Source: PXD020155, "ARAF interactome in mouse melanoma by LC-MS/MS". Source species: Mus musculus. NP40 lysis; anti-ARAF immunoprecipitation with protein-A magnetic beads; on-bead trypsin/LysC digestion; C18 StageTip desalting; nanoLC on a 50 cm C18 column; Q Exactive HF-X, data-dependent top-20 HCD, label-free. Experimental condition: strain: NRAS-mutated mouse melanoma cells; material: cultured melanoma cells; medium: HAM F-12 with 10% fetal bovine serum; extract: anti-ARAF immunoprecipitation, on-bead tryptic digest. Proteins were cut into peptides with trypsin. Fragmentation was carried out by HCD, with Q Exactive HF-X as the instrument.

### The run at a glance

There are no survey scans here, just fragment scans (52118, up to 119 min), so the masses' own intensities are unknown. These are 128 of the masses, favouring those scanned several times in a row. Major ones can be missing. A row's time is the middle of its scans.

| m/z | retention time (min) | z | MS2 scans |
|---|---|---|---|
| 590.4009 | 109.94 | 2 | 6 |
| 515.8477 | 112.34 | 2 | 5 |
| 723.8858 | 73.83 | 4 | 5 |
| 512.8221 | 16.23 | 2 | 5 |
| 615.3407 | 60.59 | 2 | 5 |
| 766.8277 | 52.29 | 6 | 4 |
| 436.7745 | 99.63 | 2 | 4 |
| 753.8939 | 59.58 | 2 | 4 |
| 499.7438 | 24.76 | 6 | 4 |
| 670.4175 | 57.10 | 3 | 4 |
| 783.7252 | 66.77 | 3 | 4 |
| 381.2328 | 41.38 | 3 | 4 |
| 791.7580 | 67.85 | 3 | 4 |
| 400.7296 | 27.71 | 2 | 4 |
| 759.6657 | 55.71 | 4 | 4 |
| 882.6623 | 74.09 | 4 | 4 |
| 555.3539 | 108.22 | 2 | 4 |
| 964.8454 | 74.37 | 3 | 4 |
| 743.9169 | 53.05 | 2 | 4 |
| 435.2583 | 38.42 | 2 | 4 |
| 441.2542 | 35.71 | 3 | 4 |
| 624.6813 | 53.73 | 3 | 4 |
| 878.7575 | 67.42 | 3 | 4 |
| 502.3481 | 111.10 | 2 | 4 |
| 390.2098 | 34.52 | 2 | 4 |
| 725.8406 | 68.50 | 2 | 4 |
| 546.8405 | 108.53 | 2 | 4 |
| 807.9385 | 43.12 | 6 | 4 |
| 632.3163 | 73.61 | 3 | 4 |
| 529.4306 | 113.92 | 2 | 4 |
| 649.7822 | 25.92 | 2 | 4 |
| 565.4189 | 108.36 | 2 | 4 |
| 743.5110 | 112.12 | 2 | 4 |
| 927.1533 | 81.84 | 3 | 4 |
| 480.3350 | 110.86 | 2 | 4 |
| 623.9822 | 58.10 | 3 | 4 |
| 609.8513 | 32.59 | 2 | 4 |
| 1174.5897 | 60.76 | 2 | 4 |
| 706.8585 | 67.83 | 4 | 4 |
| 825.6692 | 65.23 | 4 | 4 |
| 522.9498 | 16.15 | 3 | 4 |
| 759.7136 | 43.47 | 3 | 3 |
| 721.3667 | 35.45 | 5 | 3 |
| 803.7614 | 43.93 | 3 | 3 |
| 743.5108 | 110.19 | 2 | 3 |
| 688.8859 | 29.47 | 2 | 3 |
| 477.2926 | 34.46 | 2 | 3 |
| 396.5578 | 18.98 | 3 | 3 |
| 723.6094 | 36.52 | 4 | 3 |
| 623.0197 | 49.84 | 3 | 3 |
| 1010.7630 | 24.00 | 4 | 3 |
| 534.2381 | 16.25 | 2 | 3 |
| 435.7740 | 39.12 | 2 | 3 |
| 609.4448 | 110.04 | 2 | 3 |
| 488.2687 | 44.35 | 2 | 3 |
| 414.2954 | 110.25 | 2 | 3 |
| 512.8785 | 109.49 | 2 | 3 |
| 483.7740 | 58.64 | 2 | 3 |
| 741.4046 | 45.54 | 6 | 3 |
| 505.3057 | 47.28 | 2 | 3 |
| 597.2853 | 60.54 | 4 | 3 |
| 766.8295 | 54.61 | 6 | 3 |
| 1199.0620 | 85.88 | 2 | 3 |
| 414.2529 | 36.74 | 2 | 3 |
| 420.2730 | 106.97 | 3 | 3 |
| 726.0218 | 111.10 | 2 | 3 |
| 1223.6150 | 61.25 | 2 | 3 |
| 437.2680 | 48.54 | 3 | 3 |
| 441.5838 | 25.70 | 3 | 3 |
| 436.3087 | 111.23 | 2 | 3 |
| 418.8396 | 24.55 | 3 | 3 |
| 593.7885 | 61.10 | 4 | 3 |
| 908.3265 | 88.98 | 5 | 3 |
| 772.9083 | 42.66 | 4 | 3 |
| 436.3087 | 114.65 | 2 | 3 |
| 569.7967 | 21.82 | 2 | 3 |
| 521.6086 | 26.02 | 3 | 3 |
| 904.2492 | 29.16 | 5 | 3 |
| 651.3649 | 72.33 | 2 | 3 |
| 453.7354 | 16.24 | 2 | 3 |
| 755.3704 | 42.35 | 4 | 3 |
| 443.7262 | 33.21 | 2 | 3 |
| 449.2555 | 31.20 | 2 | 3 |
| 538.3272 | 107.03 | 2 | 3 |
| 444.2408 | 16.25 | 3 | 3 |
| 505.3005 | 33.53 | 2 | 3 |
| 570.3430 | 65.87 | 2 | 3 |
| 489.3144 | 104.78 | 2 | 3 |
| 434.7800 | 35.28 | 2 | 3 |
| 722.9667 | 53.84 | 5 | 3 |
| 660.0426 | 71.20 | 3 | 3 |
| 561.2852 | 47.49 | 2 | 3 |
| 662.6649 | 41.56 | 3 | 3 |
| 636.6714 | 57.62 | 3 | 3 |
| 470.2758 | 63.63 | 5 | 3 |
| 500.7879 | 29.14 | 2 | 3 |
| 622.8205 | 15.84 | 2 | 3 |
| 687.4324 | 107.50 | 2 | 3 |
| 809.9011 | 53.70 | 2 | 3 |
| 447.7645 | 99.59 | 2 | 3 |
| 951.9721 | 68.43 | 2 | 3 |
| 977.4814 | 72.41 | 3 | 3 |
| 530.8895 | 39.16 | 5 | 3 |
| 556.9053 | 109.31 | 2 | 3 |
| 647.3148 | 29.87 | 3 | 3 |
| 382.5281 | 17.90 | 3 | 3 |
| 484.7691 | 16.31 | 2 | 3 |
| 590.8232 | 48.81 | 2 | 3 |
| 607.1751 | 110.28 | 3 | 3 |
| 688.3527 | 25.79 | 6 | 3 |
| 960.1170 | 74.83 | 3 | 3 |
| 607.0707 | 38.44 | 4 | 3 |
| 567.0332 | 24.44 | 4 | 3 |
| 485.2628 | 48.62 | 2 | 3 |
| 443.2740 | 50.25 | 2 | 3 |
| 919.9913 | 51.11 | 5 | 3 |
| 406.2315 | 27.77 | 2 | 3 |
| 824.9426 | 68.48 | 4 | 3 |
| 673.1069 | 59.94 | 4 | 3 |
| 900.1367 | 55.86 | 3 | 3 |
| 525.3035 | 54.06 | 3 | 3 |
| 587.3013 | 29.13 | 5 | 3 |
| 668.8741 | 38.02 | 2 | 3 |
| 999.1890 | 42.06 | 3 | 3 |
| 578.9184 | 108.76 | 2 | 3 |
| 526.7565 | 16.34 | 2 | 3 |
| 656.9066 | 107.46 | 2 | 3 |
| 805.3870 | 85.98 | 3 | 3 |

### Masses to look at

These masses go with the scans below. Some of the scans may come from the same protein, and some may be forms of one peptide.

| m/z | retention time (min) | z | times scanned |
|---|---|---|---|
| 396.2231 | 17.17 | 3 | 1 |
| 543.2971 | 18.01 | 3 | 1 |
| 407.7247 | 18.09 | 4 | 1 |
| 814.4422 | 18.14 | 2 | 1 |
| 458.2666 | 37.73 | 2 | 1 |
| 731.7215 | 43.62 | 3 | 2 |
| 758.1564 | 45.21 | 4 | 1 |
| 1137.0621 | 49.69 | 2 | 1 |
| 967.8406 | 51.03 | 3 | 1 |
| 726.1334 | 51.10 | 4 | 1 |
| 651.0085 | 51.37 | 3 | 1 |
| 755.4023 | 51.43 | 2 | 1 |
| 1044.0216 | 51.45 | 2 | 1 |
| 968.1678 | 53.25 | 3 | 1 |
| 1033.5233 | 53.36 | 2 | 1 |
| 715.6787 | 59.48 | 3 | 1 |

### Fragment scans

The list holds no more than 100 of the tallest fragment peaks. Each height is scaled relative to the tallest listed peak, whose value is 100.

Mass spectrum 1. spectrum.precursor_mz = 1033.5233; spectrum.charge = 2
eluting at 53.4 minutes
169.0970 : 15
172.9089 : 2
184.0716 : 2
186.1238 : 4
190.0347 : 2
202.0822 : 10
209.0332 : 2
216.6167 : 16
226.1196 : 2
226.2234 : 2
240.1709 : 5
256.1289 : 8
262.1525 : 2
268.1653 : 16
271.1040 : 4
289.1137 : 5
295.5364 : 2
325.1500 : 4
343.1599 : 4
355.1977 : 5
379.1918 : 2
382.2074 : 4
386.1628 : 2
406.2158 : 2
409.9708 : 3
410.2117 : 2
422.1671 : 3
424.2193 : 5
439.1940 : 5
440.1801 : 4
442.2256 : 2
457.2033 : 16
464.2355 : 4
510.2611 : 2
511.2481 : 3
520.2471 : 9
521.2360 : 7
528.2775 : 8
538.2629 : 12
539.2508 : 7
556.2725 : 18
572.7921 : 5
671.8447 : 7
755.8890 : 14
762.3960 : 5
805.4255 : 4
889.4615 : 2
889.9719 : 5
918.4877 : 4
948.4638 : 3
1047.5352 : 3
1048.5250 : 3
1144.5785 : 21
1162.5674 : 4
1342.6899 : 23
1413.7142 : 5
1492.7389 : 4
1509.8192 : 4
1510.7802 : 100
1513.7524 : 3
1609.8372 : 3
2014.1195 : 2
Peak labels: 1510.78 [y15+], 1342.69 [y13+], 1144.58 [y11+], 556.27 [b6+], 457.20 [b5+], 268.17 [int PAV], 169.10 [int PA], 755.89 [y15++], 538.26 [b6-H2O+], 202.08 [b2+], 256.13 [int SPA], 528.28 [a6+], 539.25 [b6-NH3+], 671.84 [y13++], 762.40 [y7+], 1413.71 [y14+], 572.79 [y11++], 355.20 [int SPAV], 439.19 [b5-H2O+], 289.11 [b3+], 440.18 [b5-NH3+], 805.43 [y16++], 918.49 [y9+], 271.10 [b3-H2O+], 343.16 [int SSPA], 464.24 [y4+], 1609.84 [y16+], 1047.54 [y10+], 511.25 [int PEGVQ], 889.46 [y18++], 386.16 [b4+], 184.07 [b2-H2O+]
Proposed peptide: NSSPAVPAPTPEGVQAVN[Deamidated]TTK
Conf.: fairly high
Source protein: Treacle protein (Tcof1, O08784)

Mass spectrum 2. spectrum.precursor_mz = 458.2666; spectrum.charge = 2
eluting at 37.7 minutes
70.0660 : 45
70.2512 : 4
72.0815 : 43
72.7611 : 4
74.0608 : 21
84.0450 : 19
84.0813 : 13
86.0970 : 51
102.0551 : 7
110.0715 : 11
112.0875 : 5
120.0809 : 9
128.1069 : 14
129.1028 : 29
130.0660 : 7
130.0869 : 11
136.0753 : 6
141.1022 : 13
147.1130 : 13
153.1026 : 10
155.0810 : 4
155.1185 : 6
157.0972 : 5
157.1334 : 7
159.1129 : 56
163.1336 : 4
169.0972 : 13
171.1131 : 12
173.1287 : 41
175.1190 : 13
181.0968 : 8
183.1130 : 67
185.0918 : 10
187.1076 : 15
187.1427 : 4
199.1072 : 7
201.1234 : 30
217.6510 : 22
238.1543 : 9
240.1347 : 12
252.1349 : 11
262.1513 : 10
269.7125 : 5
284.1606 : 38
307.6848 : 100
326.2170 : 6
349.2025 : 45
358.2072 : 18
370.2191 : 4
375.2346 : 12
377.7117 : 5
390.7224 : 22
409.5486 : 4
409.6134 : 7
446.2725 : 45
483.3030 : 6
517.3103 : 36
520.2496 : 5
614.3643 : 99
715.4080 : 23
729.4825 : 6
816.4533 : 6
Peak labels: 307.68 [y6++], 614.36 [y6+], 183.11 [b2-H2O+], 86.10 [imm L/I], 349.20 [y7-H2O++], 446.27 [y4+], 70.07 [imm P], 72.08 [imm V], 173.13 [a2+], 284.16 [b3-H2O+], 517.31 [y5+], 201.12 [b2+], 715.41 [y7+], 74.06 [imm T], 358.21 [y7++], 175.12 [y1+], 141.10 [int PA-CO], 169.10 [int PA], 171.11 [int TP-CO], 240.13 [int PAA], 375.23 [y3+], 262.15 [y2+], 181.10 [int TP-H2O], 199.11 [int TP], 816.45 [y8+], 112.09 [imm R-NH3]
Proposed peptide: VTTPAALSR
Conf.: high
Source protein: Treacle protein (Tcof1, O08784)

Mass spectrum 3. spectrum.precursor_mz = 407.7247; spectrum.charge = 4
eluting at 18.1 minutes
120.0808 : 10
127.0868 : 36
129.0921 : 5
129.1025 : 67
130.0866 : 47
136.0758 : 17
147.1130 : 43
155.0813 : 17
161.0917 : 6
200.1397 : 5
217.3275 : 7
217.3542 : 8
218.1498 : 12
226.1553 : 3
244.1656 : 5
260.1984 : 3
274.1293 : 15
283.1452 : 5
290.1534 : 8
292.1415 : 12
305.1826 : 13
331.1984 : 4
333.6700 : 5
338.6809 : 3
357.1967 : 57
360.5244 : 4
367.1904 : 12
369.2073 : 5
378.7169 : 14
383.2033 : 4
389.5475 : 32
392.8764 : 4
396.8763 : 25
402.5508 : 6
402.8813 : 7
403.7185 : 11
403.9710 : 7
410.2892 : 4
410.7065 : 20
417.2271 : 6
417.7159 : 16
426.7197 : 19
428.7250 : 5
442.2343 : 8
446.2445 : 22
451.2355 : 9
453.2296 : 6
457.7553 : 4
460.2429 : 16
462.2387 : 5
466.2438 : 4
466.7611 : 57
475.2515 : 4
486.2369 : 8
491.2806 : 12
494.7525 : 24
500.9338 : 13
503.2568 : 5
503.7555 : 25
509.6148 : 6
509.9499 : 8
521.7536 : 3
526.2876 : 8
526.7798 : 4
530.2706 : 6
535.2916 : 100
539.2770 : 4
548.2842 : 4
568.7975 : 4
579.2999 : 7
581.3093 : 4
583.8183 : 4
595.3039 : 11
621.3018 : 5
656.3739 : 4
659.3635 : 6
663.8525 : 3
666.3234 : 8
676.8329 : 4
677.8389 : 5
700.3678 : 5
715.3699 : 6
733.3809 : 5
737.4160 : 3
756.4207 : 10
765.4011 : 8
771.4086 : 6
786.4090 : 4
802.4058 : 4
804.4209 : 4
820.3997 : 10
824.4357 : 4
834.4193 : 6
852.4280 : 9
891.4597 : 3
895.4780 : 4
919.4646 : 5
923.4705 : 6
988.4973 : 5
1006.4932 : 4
Peak labels: 129.10 [y1-H2O+], 130.09 [y1-NH3+], 147.11 [y1+], 460.24 [y4+], 378.72 [y7++], 756.42 [y7+], 509.95 [y15+++ iso1], 442.23 [y4-H2O+], 161.09 [a2+], 509.61 [y15+++], 244.17 [y2+], 656.37 [y13++], 331.20 [y3+], 457.76 [y9++], 226.16 [y2-H2O+]
Proposed peptide: TSQVRAASAPAKESPK
Conf.: high
Source protein: Treacle protein (Tcof1, O08784)

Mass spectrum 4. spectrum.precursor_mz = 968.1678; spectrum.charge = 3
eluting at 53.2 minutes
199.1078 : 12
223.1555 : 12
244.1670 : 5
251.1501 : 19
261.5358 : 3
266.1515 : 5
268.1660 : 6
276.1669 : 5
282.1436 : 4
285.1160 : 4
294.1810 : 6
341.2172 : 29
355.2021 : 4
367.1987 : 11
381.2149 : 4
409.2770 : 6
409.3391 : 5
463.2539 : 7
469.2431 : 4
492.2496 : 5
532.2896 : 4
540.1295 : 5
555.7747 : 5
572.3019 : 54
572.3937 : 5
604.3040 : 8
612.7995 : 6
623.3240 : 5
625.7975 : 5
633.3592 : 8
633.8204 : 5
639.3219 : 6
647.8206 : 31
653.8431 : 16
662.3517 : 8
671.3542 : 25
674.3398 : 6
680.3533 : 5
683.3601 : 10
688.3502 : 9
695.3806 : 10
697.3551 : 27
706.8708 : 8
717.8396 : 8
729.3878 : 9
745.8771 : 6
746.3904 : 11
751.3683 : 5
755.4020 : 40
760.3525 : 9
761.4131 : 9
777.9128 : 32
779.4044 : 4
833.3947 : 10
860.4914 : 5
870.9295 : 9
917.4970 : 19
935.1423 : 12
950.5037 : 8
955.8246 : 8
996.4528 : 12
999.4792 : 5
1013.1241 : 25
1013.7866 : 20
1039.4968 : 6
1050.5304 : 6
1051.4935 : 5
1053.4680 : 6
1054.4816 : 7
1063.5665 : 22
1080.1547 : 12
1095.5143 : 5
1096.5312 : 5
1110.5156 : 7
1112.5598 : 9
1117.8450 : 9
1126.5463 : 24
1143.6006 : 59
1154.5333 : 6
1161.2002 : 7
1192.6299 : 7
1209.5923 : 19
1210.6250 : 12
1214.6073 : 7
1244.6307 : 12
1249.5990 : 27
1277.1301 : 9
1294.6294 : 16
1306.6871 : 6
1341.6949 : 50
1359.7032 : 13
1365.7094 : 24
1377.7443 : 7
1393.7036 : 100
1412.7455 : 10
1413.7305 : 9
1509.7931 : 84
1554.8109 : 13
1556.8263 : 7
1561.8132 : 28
Peak labels: 1393.70 [b14+], 1509.79 [y15+], 1143.60 [y11+], 572.30 [y11++], 1341.69 [y13+], 755.40 [y15++], 647.82 [b13++], 1561.81 [b16+], 697.36 [b14++], 671.35 [y13++], 1365.71 [a14+], 1126.55 [b11+], 917.50 [y9+], 1294.63 [b13+], 1359.70 [y27++], 199.11 [int PT], 1244.63 [y12+], 746.39 [y15-H2O++], 367.20 [int PAPT], 1412.75 [y14+], 761.41 [y7+], 688.35 [b14-H2O++], 633.36 [y6+], 706.87 [y14++], 662.35 [y13-H2O++], 463.25 [y4+], 268.17 [int PAV], 639.32 [b13-NH3++], 745.88 [b15++], 294.18 [int PPV], 1039.50 [b10+], 266.15 [int PAP], 860.49 [y8+], 282.14 [b3+], 381.21 [b4+]
Proposed peptide: SPPVSVN[Deamidated]RNSSPAVPAPTPEGVQAVNTTK
Conf.: low
Competing matches: SPPVSVNRN[Deamidated]SSPAVPAPTPEGVQAVNTTK (low)
The doubt is over which residue is modified.
Source protein: Treacle protein (Tcof1, O08784)

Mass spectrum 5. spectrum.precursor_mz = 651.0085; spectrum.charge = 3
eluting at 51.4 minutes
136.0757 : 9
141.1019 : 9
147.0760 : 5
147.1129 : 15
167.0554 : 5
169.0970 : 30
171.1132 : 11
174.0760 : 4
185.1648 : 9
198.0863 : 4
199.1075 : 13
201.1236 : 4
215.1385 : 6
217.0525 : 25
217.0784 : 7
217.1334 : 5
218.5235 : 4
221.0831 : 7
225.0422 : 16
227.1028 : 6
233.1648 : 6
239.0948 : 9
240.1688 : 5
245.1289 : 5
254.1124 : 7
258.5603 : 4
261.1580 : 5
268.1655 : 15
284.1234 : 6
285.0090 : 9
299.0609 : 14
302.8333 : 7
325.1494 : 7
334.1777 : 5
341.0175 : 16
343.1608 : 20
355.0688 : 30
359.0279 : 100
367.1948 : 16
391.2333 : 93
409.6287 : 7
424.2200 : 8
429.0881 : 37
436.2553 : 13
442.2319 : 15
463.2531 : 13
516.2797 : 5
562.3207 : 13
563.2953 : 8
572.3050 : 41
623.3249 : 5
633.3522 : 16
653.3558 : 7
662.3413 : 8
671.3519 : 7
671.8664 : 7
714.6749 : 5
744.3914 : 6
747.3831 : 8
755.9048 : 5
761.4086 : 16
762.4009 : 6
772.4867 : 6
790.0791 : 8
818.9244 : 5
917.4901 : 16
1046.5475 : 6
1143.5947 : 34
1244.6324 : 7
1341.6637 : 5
Peak labels: 572.31 [y11++], 1143.59 [y11+], 343.16 [b4+], 633.35 [y6+], 761.41 [y7+], 917.49 [y9+], 367.19 [int PAPT], 268.17 [int PAV], 147.11 [y1+], 442.23 [b5+], 436.26 [int PAVPA], 562.32 [y5+], 463.25 [y4+], 662.34 [y13-H2O++], 563.30 [y11-H2O++], 424.22 [b5-H2O+], 671.35 [y13++], 254.11 [b3-H2O+], 325.15 [b4-H2O+], 1244.63 [y12+], 1046.55 [y10+], 284.12 [int PEG], 744.39 [y7-NH3+], 147.08 [a2+]
Proposed peptide: SSPAVPAPTPEGVQAVNTTK
Conf.: high
Source protein: Treacle protein (Tcof1, O08784)

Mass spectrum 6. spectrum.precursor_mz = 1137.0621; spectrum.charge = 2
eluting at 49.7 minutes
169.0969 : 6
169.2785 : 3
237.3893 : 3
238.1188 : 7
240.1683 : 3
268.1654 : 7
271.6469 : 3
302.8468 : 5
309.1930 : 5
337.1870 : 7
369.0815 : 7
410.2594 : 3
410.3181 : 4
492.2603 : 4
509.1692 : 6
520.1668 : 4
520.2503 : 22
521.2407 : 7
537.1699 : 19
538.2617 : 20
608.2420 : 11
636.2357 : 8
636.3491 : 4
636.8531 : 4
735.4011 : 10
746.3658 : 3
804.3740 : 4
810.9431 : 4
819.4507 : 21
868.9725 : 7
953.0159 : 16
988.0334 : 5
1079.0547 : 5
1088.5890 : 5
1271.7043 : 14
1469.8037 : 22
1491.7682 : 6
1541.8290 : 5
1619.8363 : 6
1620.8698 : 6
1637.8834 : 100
Peak labels: 1637.88 [y16+], 1469.80 [y14+], 819.45 [y16++], 538.26 [b6-H3PO4+], 537.17 [b5+], 953.02 [y19++], 1271.70 [y12+], 608.24 [a6+], 735.40 [y14++], 636.24 [b6+], 369.08 [b3+], 868.97 [y17++], 268.17 [int PAV], 1620.87 [y16-NH3+], 169.10 [int PA], 636.85 [y12++ iso1], 810.94 [y16-NH3++], 636.35 [y12++]
Proposed peptide: NSS[Phospho]PAVPAPTPEGVQAVNTTKK
Conf.: low
Competing matches: NS[Phospho]SPAVPAPTPEGVQAVNTTKK (very low)
The doubt is over which residue is modified.
Source protein: Treacle protein (Tcof1, O08784), if the peptide is right

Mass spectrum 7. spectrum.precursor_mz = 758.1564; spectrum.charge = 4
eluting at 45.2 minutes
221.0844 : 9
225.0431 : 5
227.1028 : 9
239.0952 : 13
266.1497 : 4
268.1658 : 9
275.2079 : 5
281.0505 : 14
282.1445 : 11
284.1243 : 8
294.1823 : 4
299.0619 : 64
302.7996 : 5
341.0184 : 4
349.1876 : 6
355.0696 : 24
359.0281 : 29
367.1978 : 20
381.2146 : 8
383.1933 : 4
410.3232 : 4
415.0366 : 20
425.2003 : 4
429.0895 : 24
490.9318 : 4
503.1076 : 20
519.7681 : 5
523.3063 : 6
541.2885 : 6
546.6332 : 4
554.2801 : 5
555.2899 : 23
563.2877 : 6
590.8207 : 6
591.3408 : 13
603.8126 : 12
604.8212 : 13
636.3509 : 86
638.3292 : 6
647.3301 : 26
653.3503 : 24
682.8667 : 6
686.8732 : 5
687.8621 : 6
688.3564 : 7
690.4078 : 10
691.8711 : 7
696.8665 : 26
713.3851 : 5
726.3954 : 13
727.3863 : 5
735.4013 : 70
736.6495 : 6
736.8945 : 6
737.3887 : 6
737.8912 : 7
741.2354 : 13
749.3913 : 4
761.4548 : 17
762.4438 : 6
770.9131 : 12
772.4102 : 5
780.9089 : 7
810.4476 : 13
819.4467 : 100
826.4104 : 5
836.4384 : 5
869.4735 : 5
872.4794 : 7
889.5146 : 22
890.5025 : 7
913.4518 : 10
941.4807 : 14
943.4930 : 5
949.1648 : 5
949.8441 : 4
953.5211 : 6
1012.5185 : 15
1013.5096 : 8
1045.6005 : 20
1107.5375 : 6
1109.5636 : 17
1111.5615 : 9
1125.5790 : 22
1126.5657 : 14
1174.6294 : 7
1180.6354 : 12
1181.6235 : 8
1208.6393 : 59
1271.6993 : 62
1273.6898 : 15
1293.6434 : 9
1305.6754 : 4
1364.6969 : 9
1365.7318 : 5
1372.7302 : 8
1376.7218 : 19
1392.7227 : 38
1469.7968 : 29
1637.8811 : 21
Peak labels: 819.45 [y16++], 636.35 [y12++], 735.40 [y14++], 1271.70 [y12+], 1392.72 [b14+], 1469.80 [y14+], 647.33 [b13++], 696.87 [b14++], 889.51 [y8+], 1125.58 [b11+], 1637.88 [y16+], 1045.60 [y10+], 367.20 [int PAPT], 761.45 [y7+], 1012.52 [b21-H2O++], 1126.57 [b23-NH3++], 726.40 [y14-H2O++], 810.45 [y16-H2O++], 591.34 [y5+], 770.91 [y15++], 282.14 [b3+], 690.41 [y6+], 1293.64 [b13+], 268.17 [int PAV], 227.10 [int PE], 381.21 [b4+], 284.12 [int PEG], 1372.73 [y13+], 1174.63 [y11+], 688.36 [b14-NH3++], 780.91 [b16++], 872.48 [y8-NH3+], 638.33 [b13-H2O++], 563.29 [b11++], 523.31 [y10++], 687.86 [b14-H2O++], 1107.54 [b11-H2O+], 949.16 [y28+++], 772.41 [b16-NH3++], 519.77 [b10++], 686.87 [y13++], 275.21 [y2+], 1365.73 [y27-H2O++], 554.28 [b11-H2O++], 546.63 [y16+++], 294.18 [int PPV], 266.15 [int PAP], 383.19 [int PEGV], 425.20 [int PTPE]
Proposed peptide: SPPVSVNRNSSPAVPAPTPEGVQAVNTTKK
Conf.: high
Source protein: Treacle protein (Tcof1, O08784)

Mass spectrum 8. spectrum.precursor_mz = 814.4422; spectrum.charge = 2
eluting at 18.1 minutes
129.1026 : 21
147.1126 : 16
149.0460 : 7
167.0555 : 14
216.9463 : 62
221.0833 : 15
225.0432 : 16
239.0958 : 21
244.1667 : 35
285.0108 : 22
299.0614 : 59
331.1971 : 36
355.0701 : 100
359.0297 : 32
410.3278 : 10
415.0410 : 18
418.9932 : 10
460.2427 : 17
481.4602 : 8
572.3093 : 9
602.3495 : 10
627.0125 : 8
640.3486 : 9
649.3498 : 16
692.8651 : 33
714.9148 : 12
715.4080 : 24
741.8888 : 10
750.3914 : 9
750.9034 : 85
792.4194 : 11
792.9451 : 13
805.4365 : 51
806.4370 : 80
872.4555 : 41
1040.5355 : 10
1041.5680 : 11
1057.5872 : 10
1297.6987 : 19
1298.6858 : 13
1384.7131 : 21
The same neutral mass as scan 3, in a different charge state and at about the same time. Shared peaks include that scan's y1+, y2+, y3+ and y4+.
Peak labels: 805.44 [p-H2O++], 872.46 [b9+], 331.20 [y3+], 244.17 [y2+], 692.87 [b14++], 1384.71 [b14+], 129.10 [y1-H2O+], 1297.70 [b13+], 460.24 [y4+], 147.11 [y1+], 649.35 [b13++], 1040.54 [b11+], 640.35 [b13-H2O++], 572.31 [b5+]
Proposed peptide: TSQVRAASAPAKESPK
Conf.: fairly high
Source protein: Treacle protein (Tcof1, O08784)

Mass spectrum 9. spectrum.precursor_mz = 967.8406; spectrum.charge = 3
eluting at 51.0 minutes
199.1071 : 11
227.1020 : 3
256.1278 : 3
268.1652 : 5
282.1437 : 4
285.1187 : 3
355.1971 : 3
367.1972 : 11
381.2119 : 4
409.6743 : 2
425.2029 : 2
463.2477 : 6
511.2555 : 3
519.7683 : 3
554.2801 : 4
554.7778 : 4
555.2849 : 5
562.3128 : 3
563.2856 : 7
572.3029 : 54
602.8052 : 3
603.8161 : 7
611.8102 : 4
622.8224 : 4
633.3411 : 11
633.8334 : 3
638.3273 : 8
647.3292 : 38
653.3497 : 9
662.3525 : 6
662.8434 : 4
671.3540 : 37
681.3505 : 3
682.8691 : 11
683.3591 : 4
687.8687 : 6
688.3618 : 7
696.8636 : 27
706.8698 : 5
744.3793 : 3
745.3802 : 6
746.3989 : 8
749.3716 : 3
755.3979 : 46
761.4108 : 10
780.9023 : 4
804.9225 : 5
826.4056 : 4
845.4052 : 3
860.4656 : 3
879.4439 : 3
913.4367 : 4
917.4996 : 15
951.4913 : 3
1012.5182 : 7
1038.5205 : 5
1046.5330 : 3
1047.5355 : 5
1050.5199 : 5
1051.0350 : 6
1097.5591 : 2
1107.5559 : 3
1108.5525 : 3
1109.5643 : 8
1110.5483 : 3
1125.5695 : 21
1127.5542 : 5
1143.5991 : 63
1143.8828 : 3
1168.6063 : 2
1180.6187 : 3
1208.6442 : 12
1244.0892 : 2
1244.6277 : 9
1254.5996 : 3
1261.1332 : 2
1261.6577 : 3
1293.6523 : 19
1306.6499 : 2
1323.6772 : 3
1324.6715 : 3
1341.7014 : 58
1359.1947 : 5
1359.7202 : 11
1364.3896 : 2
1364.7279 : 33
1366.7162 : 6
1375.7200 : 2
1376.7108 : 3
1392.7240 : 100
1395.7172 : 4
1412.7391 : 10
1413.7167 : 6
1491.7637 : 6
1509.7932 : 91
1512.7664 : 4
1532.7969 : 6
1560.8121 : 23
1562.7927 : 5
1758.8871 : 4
Compared with scan 7, this peptide measures about 128.10 Da lighter. Recurring here: scan 7's b10++, b11+, b11++, b13+, b13++, b14+, b14++ and b16++. Moved by the same mass: scan 7's y5+ to 463.25 (y4+ here), y6+ to 562.31 (y5+ here), y8+ to 761.41 (y7+ here), y10+ to 917.50 (y9+ here), y11+ to 1046.53 (y10+ here).
Peak labels: 1392.72 [b14+], 1509.79 [y15+], 1143.60 [y11+], 1341.70 [y13+], 572.30 [y11++], 755.40 [y15++], 647.33 [b13++], 671.35 [y13++], 1364.73 [a14+], 696.86 [b14++], 1560.81 [b16+], 1125.57 [b11+], 1293.65 [b13+], 917.50 [y9+], 1208.64 [y24-H2O++], 199.11 [int PT], 367.20 [int PAPT], 1412.74 [y14+], 761.41 [y7+], 1244.63 [y12+], 638.33 [b13-H2O++], 746.40 [y15-H2O++], 563.29 [b11++], 1012.52 [b21-H2O++], 688.36 [b14-NH3++], 662.35 [y13-H2O++], 687.87 [b14-H2O++], 463.25 [y4+], 745.38 [b15++], 1491.76 [y15-H2O+], 804.92 [y16++], 268.17 [int PAV], 1359.19 [y27++], 1038.52 [b10+], 706.87 [y14++], 611.81 [b12++], 381.21 [b4+], 554.78 [b11-NH3++], 554.28 [b11-H2O++], 662.84 [y13-NH3++], 1395.72 [y14-NH3+], 780.90 [b16++], 282.14 [b3+], 1758.89 [b18+], 622.82 [y12++], 355.20 [int SPAV], 681.35 [b7+], 1046.53 [y10+], 1324.67 [y13-NH3+], 227.10 [int PE], 256.13 [int SPA], 951.49 [b9+], 602.81 [b12-H2O++], 511.26 [b10-NH3++], 1108.55 [b11-NH3+], 562.31 [y5+], 744.38 [y7-NH3+], 1107.56 [b11-H2O+], 519.77 [b10++], 1323.68 [y13-H2O+], 1375.72 [b14-NH3+], 1097.56 [a11+], 1261.13 [y25++], 425.20 [int PTPE]
Proposed peptide: SPPVSVNRNSSPAVPAPTPEGVQAVNTTK
Conf.: high
Source protein: Treacle protein (Tcof1, O08784)

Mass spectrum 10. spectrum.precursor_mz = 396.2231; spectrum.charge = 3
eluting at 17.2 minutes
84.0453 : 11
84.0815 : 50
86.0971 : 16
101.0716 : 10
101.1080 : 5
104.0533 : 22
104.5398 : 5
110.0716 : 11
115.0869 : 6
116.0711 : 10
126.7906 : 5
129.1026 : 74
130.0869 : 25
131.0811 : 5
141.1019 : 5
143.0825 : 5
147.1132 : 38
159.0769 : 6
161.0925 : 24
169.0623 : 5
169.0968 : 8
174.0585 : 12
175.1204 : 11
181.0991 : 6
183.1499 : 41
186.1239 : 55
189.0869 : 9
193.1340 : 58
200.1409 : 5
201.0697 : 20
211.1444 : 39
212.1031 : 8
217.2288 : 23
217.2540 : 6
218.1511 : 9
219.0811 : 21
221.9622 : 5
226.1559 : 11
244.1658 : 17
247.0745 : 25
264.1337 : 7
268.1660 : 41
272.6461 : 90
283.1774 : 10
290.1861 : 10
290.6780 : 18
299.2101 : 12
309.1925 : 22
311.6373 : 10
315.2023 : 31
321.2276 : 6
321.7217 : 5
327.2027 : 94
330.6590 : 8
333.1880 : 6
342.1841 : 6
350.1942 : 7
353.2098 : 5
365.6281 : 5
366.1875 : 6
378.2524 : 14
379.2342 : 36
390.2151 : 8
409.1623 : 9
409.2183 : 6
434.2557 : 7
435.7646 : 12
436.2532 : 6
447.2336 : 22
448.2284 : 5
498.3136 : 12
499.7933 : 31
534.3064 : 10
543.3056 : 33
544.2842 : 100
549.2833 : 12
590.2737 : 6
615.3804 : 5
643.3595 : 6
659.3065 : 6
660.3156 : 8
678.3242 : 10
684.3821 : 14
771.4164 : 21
Against scan 3, the neutral mass is about 441.22 Da lighter. Recurring here: scan 3's y1+. Shifted by that mass, divided by the ion's charge: scan 3's y7+ to 315.20 (y3+ here), y13++ to 435.76 (y9++ here).
Peak labels: 129.10 [y1-H2O+], 84.08 [imm K-NH3], 147.11 [y1+], 543.31 [y11++], 315.20 [y3+], 499.79 [y10++], 130.09 [y1-NH3+], 161.09 [a2+], 435.76 [y9++], 84.05 [imm Q-NH3], 534.31 [y11-H2O++], 101.07 [imm Q], 189.09 [b2+], 218.15 [y2+], 390.22 [p-H2O+++], 643.36 [b6+], 200.14 [y2-H2O+], 101.11 [imm K]
Proposed peptide: TSQVRAASAPAK
Conf.: high
Source protein: Treacle protein (Tcof1, O08784)

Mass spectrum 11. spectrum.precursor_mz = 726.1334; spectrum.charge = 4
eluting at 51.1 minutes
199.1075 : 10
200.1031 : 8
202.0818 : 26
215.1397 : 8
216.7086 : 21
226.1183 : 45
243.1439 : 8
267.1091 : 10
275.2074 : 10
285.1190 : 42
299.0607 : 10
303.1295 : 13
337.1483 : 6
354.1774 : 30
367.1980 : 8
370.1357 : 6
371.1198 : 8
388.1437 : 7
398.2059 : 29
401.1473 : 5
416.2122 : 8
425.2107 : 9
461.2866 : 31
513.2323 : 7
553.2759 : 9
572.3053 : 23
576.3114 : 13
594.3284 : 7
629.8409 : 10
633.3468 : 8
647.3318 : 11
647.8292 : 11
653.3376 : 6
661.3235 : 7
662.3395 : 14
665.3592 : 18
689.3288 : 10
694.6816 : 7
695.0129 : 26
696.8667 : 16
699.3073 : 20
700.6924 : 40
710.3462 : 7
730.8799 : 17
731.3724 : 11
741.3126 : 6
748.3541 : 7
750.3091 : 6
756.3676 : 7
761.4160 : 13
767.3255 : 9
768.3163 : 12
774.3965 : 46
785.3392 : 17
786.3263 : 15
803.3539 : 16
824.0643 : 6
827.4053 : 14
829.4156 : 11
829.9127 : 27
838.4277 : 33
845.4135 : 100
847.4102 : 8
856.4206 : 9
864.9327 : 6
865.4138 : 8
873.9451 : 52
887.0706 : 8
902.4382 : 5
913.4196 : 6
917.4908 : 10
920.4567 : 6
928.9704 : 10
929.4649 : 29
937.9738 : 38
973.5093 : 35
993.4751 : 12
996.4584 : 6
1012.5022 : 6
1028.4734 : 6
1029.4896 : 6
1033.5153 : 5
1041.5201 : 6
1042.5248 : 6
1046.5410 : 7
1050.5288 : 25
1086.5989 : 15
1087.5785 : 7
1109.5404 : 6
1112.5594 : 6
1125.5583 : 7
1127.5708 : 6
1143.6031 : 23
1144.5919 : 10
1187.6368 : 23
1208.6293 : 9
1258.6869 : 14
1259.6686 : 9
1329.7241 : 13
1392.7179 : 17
The same neutral mass as scan 9, in a different charge state and at about the same time. The peaks in common include scan 9's b13++, b14+, b14++, y7+, y9+, y10+, y11+ and y11++.
Peak labels: 572.31 [y11++], 1143.60 [y11+], 1392.72 [b14+], 696.87 [b14++], 662.34 [y13-H2O++], 761.42 [y7+], 647.83 [b13++ iso1], 647.33 [b13++], 917.49 [y9+], 1208.63 [y24-H2O++], 633.35 [y6+], 1046.54 [y10+], 1125.56 [b11+], 1012.50 [b21-H2O++]
Proposed peptide: SPPVSVNRNSSPAVPAPTPEGVQAVNTTK
Conf.: fairly high
Source protein: Treacle protein (Tcof1, O08784)

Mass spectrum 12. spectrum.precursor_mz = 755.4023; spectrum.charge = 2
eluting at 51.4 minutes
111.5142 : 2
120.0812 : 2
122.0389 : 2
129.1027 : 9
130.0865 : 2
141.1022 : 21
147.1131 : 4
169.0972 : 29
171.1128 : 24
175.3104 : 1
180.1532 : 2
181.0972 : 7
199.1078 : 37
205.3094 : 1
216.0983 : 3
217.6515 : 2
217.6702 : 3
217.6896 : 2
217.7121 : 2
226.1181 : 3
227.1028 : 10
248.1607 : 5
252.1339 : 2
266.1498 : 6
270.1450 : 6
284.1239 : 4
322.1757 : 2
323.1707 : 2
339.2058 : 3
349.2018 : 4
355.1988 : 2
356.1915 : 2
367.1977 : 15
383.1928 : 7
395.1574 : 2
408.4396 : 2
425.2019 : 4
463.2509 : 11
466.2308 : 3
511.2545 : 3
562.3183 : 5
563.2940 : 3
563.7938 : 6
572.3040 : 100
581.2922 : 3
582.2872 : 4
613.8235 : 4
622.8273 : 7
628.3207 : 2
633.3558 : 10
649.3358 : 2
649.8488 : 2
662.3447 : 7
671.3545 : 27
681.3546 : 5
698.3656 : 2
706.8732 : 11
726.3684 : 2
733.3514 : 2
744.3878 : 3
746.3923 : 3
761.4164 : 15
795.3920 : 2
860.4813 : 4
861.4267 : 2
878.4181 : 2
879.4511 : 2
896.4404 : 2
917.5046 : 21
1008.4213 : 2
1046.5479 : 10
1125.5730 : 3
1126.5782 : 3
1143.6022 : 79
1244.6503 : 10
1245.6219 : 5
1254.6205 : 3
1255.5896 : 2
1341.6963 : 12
Against scan 5, the neutral mass is about 441.21 Da lighter. Shared peaks include scan 5's y6+, y7+, y9+, y10+, y11+, y11++, y12+ and y13++.
Peak labels: 572.30 [y11++], 1143.60 [y11+], 199.11 [int PT], 169.10 [b2+], 671.35 [y13++], 171.11 [int AV], 917.50 [y9+], 141.10 [a2+], 761.42 [y7+], 367.20 [b4+], 1341.70 [y13+], 706.87 [y14++], 463.25 [y4+], 1046.55 [y10+], 227.10 [int PE], 633.36 [y6+], 1244.65 [y12+], 129.10 [y1-H2O+], 622.83 [y12++], 181.10 [int PT-H2O], 383.19 [int PEGV], 662.34 [y13-H2O++], 270.15 [int APT], 563.79 [y11-NH3++], 266.15 [b3+], 562.32 [y5+], 248.16 [y2+], 1245.62 [b13-NH3+], 284.12 [int PEG], 860.48 [y8+], 613.82 [y12-H2O++], 582.29 [int PEGVQA], 425.20 [int PTPE], 147.11 [y1+], 1126.58 [y11-NH3+], 563.29 [y11-H2O++], 744.39 [y7-NH3+], 581.29 [int PTPEGV], 216.10 [int NT], 746.39 [p-H2O++], 511.25 [int PEGVQ], 698.37 [y14-NH3++], 252.13 [int APT-H2O], 130.09 [y1-NH3+], 356.19 [int GVQA]
Proposed peptide: PAPTPEGVQAVNTTK
Conf.: high
Source protein: Treacle protein (Tcof1, O08784)

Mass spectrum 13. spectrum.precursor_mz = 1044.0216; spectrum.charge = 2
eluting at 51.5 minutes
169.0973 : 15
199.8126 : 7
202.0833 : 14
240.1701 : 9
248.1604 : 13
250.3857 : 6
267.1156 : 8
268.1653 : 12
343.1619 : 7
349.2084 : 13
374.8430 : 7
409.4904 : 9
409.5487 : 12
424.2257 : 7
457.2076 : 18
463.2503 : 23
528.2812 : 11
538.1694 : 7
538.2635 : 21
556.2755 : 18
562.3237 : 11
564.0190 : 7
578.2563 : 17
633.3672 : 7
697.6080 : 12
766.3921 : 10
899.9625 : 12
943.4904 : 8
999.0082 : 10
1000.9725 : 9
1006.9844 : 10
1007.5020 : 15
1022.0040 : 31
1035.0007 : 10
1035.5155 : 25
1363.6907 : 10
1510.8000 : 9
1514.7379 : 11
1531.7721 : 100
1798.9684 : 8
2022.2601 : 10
Against scan 1, this peptide measures about 21.00 Da heavier. The peaks in common include that scan's b2+, b5+ and b6+. Shifted by that mass, divided by the ion's charge: that scan's y13+ to 1363.69, y15+ to 1531.77, y15++ to 766.39, y18++ to 899.96.
Peak labels: 1531.77 [y15+], 1035.52 [p-NH3++], 463.25 [y4+], 538.26 [b6-H2O+], 556.28 [b6+], 457.21 [b5+], 169.10 [int PA], 202.08 [b2+], 349.21 [y3+], 248.16 [y2+], 268.17 [int PAV], 899.96 [y18++], 528.28 [a6+], 562.32 [y5+], 1514.74 [y15-NH3+], 1363.69 [y13+], 766.39 [y15++], 943.49 [y19++], 343.16 [int SSPA], 633.37 [y6+]
Proposed peptide: NSSPAVPAPTPEGVQAVNTTK plus a sodium ion in place of a proton (+21.982 Da), site not determined
Conf.: fairly high
Source protein: Treacle protein (Tcof1, O08784)

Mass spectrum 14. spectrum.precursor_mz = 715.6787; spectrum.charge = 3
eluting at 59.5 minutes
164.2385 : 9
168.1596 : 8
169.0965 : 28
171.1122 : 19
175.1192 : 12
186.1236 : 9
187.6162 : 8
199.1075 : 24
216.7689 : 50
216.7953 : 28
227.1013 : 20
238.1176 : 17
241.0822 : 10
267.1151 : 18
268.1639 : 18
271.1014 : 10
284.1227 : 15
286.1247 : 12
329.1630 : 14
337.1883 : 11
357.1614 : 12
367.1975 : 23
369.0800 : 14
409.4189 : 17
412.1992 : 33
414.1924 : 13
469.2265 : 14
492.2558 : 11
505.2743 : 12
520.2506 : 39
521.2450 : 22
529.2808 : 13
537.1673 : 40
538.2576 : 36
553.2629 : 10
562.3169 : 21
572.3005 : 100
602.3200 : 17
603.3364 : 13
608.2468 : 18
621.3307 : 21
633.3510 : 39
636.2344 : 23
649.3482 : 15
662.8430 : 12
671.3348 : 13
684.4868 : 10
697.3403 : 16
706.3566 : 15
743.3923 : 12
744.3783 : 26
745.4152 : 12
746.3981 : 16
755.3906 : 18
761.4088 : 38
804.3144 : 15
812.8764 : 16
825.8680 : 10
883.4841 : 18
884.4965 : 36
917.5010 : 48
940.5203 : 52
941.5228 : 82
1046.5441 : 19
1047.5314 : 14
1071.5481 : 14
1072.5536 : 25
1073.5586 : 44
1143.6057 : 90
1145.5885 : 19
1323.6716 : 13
Against scan 5, the neutral mass is about 194.01 Da heavier. Recurring here: that scan's y5+, y6+, y7+, y9+, y10+, y11+ and y11++. Moved by the same mass: scan 5's b4+ to 537.17 (b5+ here), b5+ to 636.23 (b6+ here).
Peak labels: 572.30 [y11++], 1143.61 [y11+], 917.50 [y9+], 537.17 [b5+], 633.35 [y6+], 761.41 [y7+], 538.26 [b6-H3PO4+], 744.38 [y7-NH3+], 367.20 [int PAPT], 636.23 [b6+], 562.32 [y5+], 1046.54 [y10+], 755.39 [y15++], 268.16 [int PAV], 746.40 [y15-H2O++], 706.36 [b8-H3PO4+], 284.12 [int PEG], 804.31 [b8+], 369.08 [b3+], 1323.67 [y13-H2O+], 743.39 [y7-H2O+], 662.84 [y13-NH3++], 271.10 [b3-H3PO4+]
Proposed peptide: NSS[Phospho]PAVPAPTPEGVQAVNTTK
Conf.: medium
Competing matches: NS[Phospho]SPAVPAPTPEGVQAVNTTK (very low)
The doubt is over which residue is modified.
Source protein: Treacle protein (Tcof1, O08784)

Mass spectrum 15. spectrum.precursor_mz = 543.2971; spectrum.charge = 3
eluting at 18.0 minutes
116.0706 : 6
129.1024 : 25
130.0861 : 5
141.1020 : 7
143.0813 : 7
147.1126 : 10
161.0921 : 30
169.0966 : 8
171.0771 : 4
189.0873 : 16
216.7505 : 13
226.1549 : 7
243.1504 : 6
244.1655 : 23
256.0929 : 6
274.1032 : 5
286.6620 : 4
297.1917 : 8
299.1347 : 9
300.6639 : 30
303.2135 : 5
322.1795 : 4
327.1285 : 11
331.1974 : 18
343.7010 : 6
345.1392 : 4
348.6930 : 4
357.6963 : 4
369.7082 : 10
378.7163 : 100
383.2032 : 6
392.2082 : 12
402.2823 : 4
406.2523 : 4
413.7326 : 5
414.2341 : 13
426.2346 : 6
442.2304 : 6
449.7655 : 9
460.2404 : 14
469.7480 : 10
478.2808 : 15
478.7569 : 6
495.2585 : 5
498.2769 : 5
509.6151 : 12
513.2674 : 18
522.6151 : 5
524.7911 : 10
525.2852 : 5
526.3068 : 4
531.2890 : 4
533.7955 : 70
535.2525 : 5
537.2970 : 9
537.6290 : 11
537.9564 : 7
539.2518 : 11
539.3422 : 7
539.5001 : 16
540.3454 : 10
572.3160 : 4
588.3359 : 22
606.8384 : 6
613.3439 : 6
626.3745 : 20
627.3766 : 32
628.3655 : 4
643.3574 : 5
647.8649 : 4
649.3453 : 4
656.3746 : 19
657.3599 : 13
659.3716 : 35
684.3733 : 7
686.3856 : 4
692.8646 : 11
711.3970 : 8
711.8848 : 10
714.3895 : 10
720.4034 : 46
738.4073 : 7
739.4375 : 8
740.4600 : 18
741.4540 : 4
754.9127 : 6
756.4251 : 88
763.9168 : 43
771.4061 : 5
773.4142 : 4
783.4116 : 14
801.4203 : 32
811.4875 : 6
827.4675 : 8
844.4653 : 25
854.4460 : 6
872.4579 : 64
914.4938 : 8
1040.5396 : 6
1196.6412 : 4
Same neutral mass as scan 3, in a different charge state and at about the same time. Shared peaks include scan 3's y1+, y2+, y3+, y4+, y7+, y7++, y13++ and y15+++.
Peak labels: 378.72 [y7++], 756.43 [y7+], 872.46 [b9+], 720.40 [y14++], 763.92 [y15++], 659.37 [y6+], 801.42 [b8+], 161.09 [a2+], 844.47 [a9+], 129.10 [y1-H2O+], 244.17 [y2+], 588.34 [y5+], 656.37 [y13++], 331.20 [y3+], 513.27 [int PAKES], 189.09 [b2+], 783.41 [b8-H2O+], 460.24 [y4+], 414.23 [y8++], 392.21 [b8-H2O++], 509.62 [y15+++], 537.63 [p-H2O+++ iso1], 692.86 [b14++], 711.88 [y14-NH3++], 369.71 [y7-H2O++], 147.11 [y1+], 714.39 [b7+], 299.13 [b3-H2O+], 537.30 [p-H2O+++], 827.47 [y8+], 169.10 [int AP], 914.49 [y9+], 711.40 [y14-H2O++], 297.19 [int PAK], 143.08 [int AA], 226.15 [y2-H2O+], 738.41 [y7-H2O+], 141.10 [int AP-CO], 442.23 [y4-H2O+], 854.45 [b9-H2O+], 1040.54 [b11+], 606.84 [y12++], 754.91 [y15-H2O++], 426.23 [int PAKE], 130.09 [y1-NH3+], 643.36 [b6+], 286.66 [b5++], 322.18 [b6++], 357.70 [b7++], 649.35 [b13++], 647.86 [y13-NH3++], 572.32 [b5+], 348.69 [b7-H2O++], 171.08 [b2-H2O+]
Proposed peptide: TSQVRAASAPAKESPK
Conf.: high
Source protein: Treacle protein (Tcof1, O08784)

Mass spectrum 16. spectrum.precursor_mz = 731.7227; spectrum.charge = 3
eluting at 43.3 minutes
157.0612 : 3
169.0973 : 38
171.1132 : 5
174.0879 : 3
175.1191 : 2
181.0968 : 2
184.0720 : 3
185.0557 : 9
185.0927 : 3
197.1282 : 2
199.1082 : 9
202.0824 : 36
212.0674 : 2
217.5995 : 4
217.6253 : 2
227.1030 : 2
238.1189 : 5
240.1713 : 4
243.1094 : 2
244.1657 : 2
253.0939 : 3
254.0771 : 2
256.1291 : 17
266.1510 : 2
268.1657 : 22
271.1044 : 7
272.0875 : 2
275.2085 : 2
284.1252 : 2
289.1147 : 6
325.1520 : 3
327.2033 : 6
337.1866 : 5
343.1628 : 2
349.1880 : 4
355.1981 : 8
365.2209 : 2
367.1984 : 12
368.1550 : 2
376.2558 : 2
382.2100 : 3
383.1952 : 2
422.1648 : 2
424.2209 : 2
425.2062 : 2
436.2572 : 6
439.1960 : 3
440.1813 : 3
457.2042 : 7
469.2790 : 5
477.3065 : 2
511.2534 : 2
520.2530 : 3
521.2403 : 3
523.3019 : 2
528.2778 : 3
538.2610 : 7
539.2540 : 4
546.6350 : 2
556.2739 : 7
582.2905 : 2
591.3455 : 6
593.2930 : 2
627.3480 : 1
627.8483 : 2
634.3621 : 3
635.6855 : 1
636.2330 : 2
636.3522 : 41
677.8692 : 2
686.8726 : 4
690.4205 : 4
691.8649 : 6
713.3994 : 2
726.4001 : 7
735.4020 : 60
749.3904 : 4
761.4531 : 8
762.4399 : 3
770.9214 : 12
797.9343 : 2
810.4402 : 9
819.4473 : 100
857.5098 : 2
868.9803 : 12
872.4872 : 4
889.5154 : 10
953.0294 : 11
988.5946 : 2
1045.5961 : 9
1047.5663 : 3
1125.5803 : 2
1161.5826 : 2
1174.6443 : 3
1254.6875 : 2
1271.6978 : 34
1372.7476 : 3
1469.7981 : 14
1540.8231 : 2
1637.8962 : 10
Relative to scan 7, the neutral mass is about 836.45 Da lighter. The peaks in common include scan 7's y12++, y13+, y13++, y14+, y14++, y15++, y16+ and y16++. Moved by the same mass: that scan's b13+ to 457.20 (b5+ here), b14+ to 556.27 (b6+ here).
Peak labels: 819.45 [y16++], 735.40 [y14++], 636.35 [y12++], 169.10 [int PA], 202.08 [b2+], 1271.70 [y12+], 268.17 [int PAV], 256.13 [int SPA], 1469.80 [y14+], 367.20 [int PAPT], 868.98 [y17++], 770.92 [y15++], 953.03 [y19++], 1637.90 [y16+], 889.52 [y8+], 185.06 [b2-NH3+], 199.11 [int PT], 810.44 [y16-H2O++], 1045.60 [y10+], 761.45 [y7+], 355.20 [int SPAV], 271.10 [b3-H2O+], 538.26 [b6-H2O+], 726.40 [y14-H2O++], 556.27 [b6+], 457.20 [b5+], 591.35 [y5+], 436.26 [y8-H2O++], 289.11 [b3+], 238.12 [int SPA-H2O], 171.11 [int AV], 690.42 [y6+], 686.87 [y13++], 872.49 [y8-NH3+], 440.18 [b5-NH3+], 174.09 [a2+], 1372.75 [y13+], 185.09 [int SP], 1174.64 [y11+], 528.28 [a6+], 184.07 [b2-H2O+], 439.20 [b5-H2O+], 523.30 [y10++], 477.31 [y4+], 275.21 [y2+], 1540.82 [y15+], 593.29 [int PAPTPE], 343.16 [int SSPA], 284.13 [int PEG], 227.10 [int PE], 511.25 [int PEGVQ], 272.09 [b3-NH3+], 266.15 [int PAP], 677.87 [y13-H2O++], 365.22 [int PAVP], 376.26 [y3+], 582.29 [int PEGVQA], 368.16 [b4-H2O+], 181.10 [int PT-H2O], 425.21 [int PTPE], 383.20 [int PEGV], 197.13 [int VP], 627.35 [y12-H2O++], 635.69 [y19+++]
Proposed peptide: NSSPAVPAPTPEGVQAVNTTKK
Conf.: high
Source protein: Treacle protein (Tcof1, O08784)

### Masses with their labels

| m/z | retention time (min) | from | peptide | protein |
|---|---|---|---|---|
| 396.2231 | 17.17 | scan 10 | TSQVRAASAPAK | Tcof1 |
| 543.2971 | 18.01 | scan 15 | TSQVRAASAPAKESPK | Tcof1 |
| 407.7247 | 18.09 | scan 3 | TSQVRAASAPAKESPK | Tcof1 |
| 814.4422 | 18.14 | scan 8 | TSQVRAASAPAKESPK | Tcof1 |
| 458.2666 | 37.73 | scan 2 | VTTPAALSR | Tcof1 |
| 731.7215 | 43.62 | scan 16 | NSSPAVPAPTPEGVQAVNTTKK | Tcof1 |
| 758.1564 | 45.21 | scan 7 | SPPVSVNRNSSPAVPAPTPEGVQAVNTTKK | Tcof1 |
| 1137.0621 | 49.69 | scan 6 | NSS[Phospho]PAVPAPTPEGVQAVNTTKK (uncertain) | Tcof1, if the peptide is right |
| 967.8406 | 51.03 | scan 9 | SPPVSVNRNSSPAVPAPTPEGVQAVNTTK | Tcof1 |
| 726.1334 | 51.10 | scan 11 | SPPVSVNRNSSPAVPAPTPEGVQAVNTTK | Tcof1 |
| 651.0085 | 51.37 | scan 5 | SSPAVPAPTPEGVQAVNTTK | Tcof1 |
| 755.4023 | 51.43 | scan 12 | PAPTPEGVQAVNTTK | Tcof1 |
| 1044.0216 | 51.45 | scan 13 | NSSPAVPAPTPEGVQAVNTTK + a sodium ion in place of a proton (+21.982 Da) (site open) | Tcof1 |
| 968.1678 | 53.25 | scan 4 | SPPVSVN[Deamidated]RNSSPAVPAPTPEGVQAVNTTK (site uncertain) | Tcof1 |
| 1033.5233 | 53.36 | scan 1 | NSSPAVPAPTPEGVQAVN[Deamidated]TTK | Tcof1 |
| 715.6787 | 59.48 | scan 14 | NSS[Phospho]PAVPAPTPEGVQAVNTTK (site uncertain) | Tcof1 |

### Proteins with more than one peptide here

- Scans 1, 2, 3, 4, 5, 7, 8, 9, 10, 11, 12, 13, 14, 15 and 16: 9 peptides of Treacle protein (Tcof1, O08784). These scans cover residues 781-796, 843-872 and 907-915 of its 1320 residues. Scan 6 may belong here too.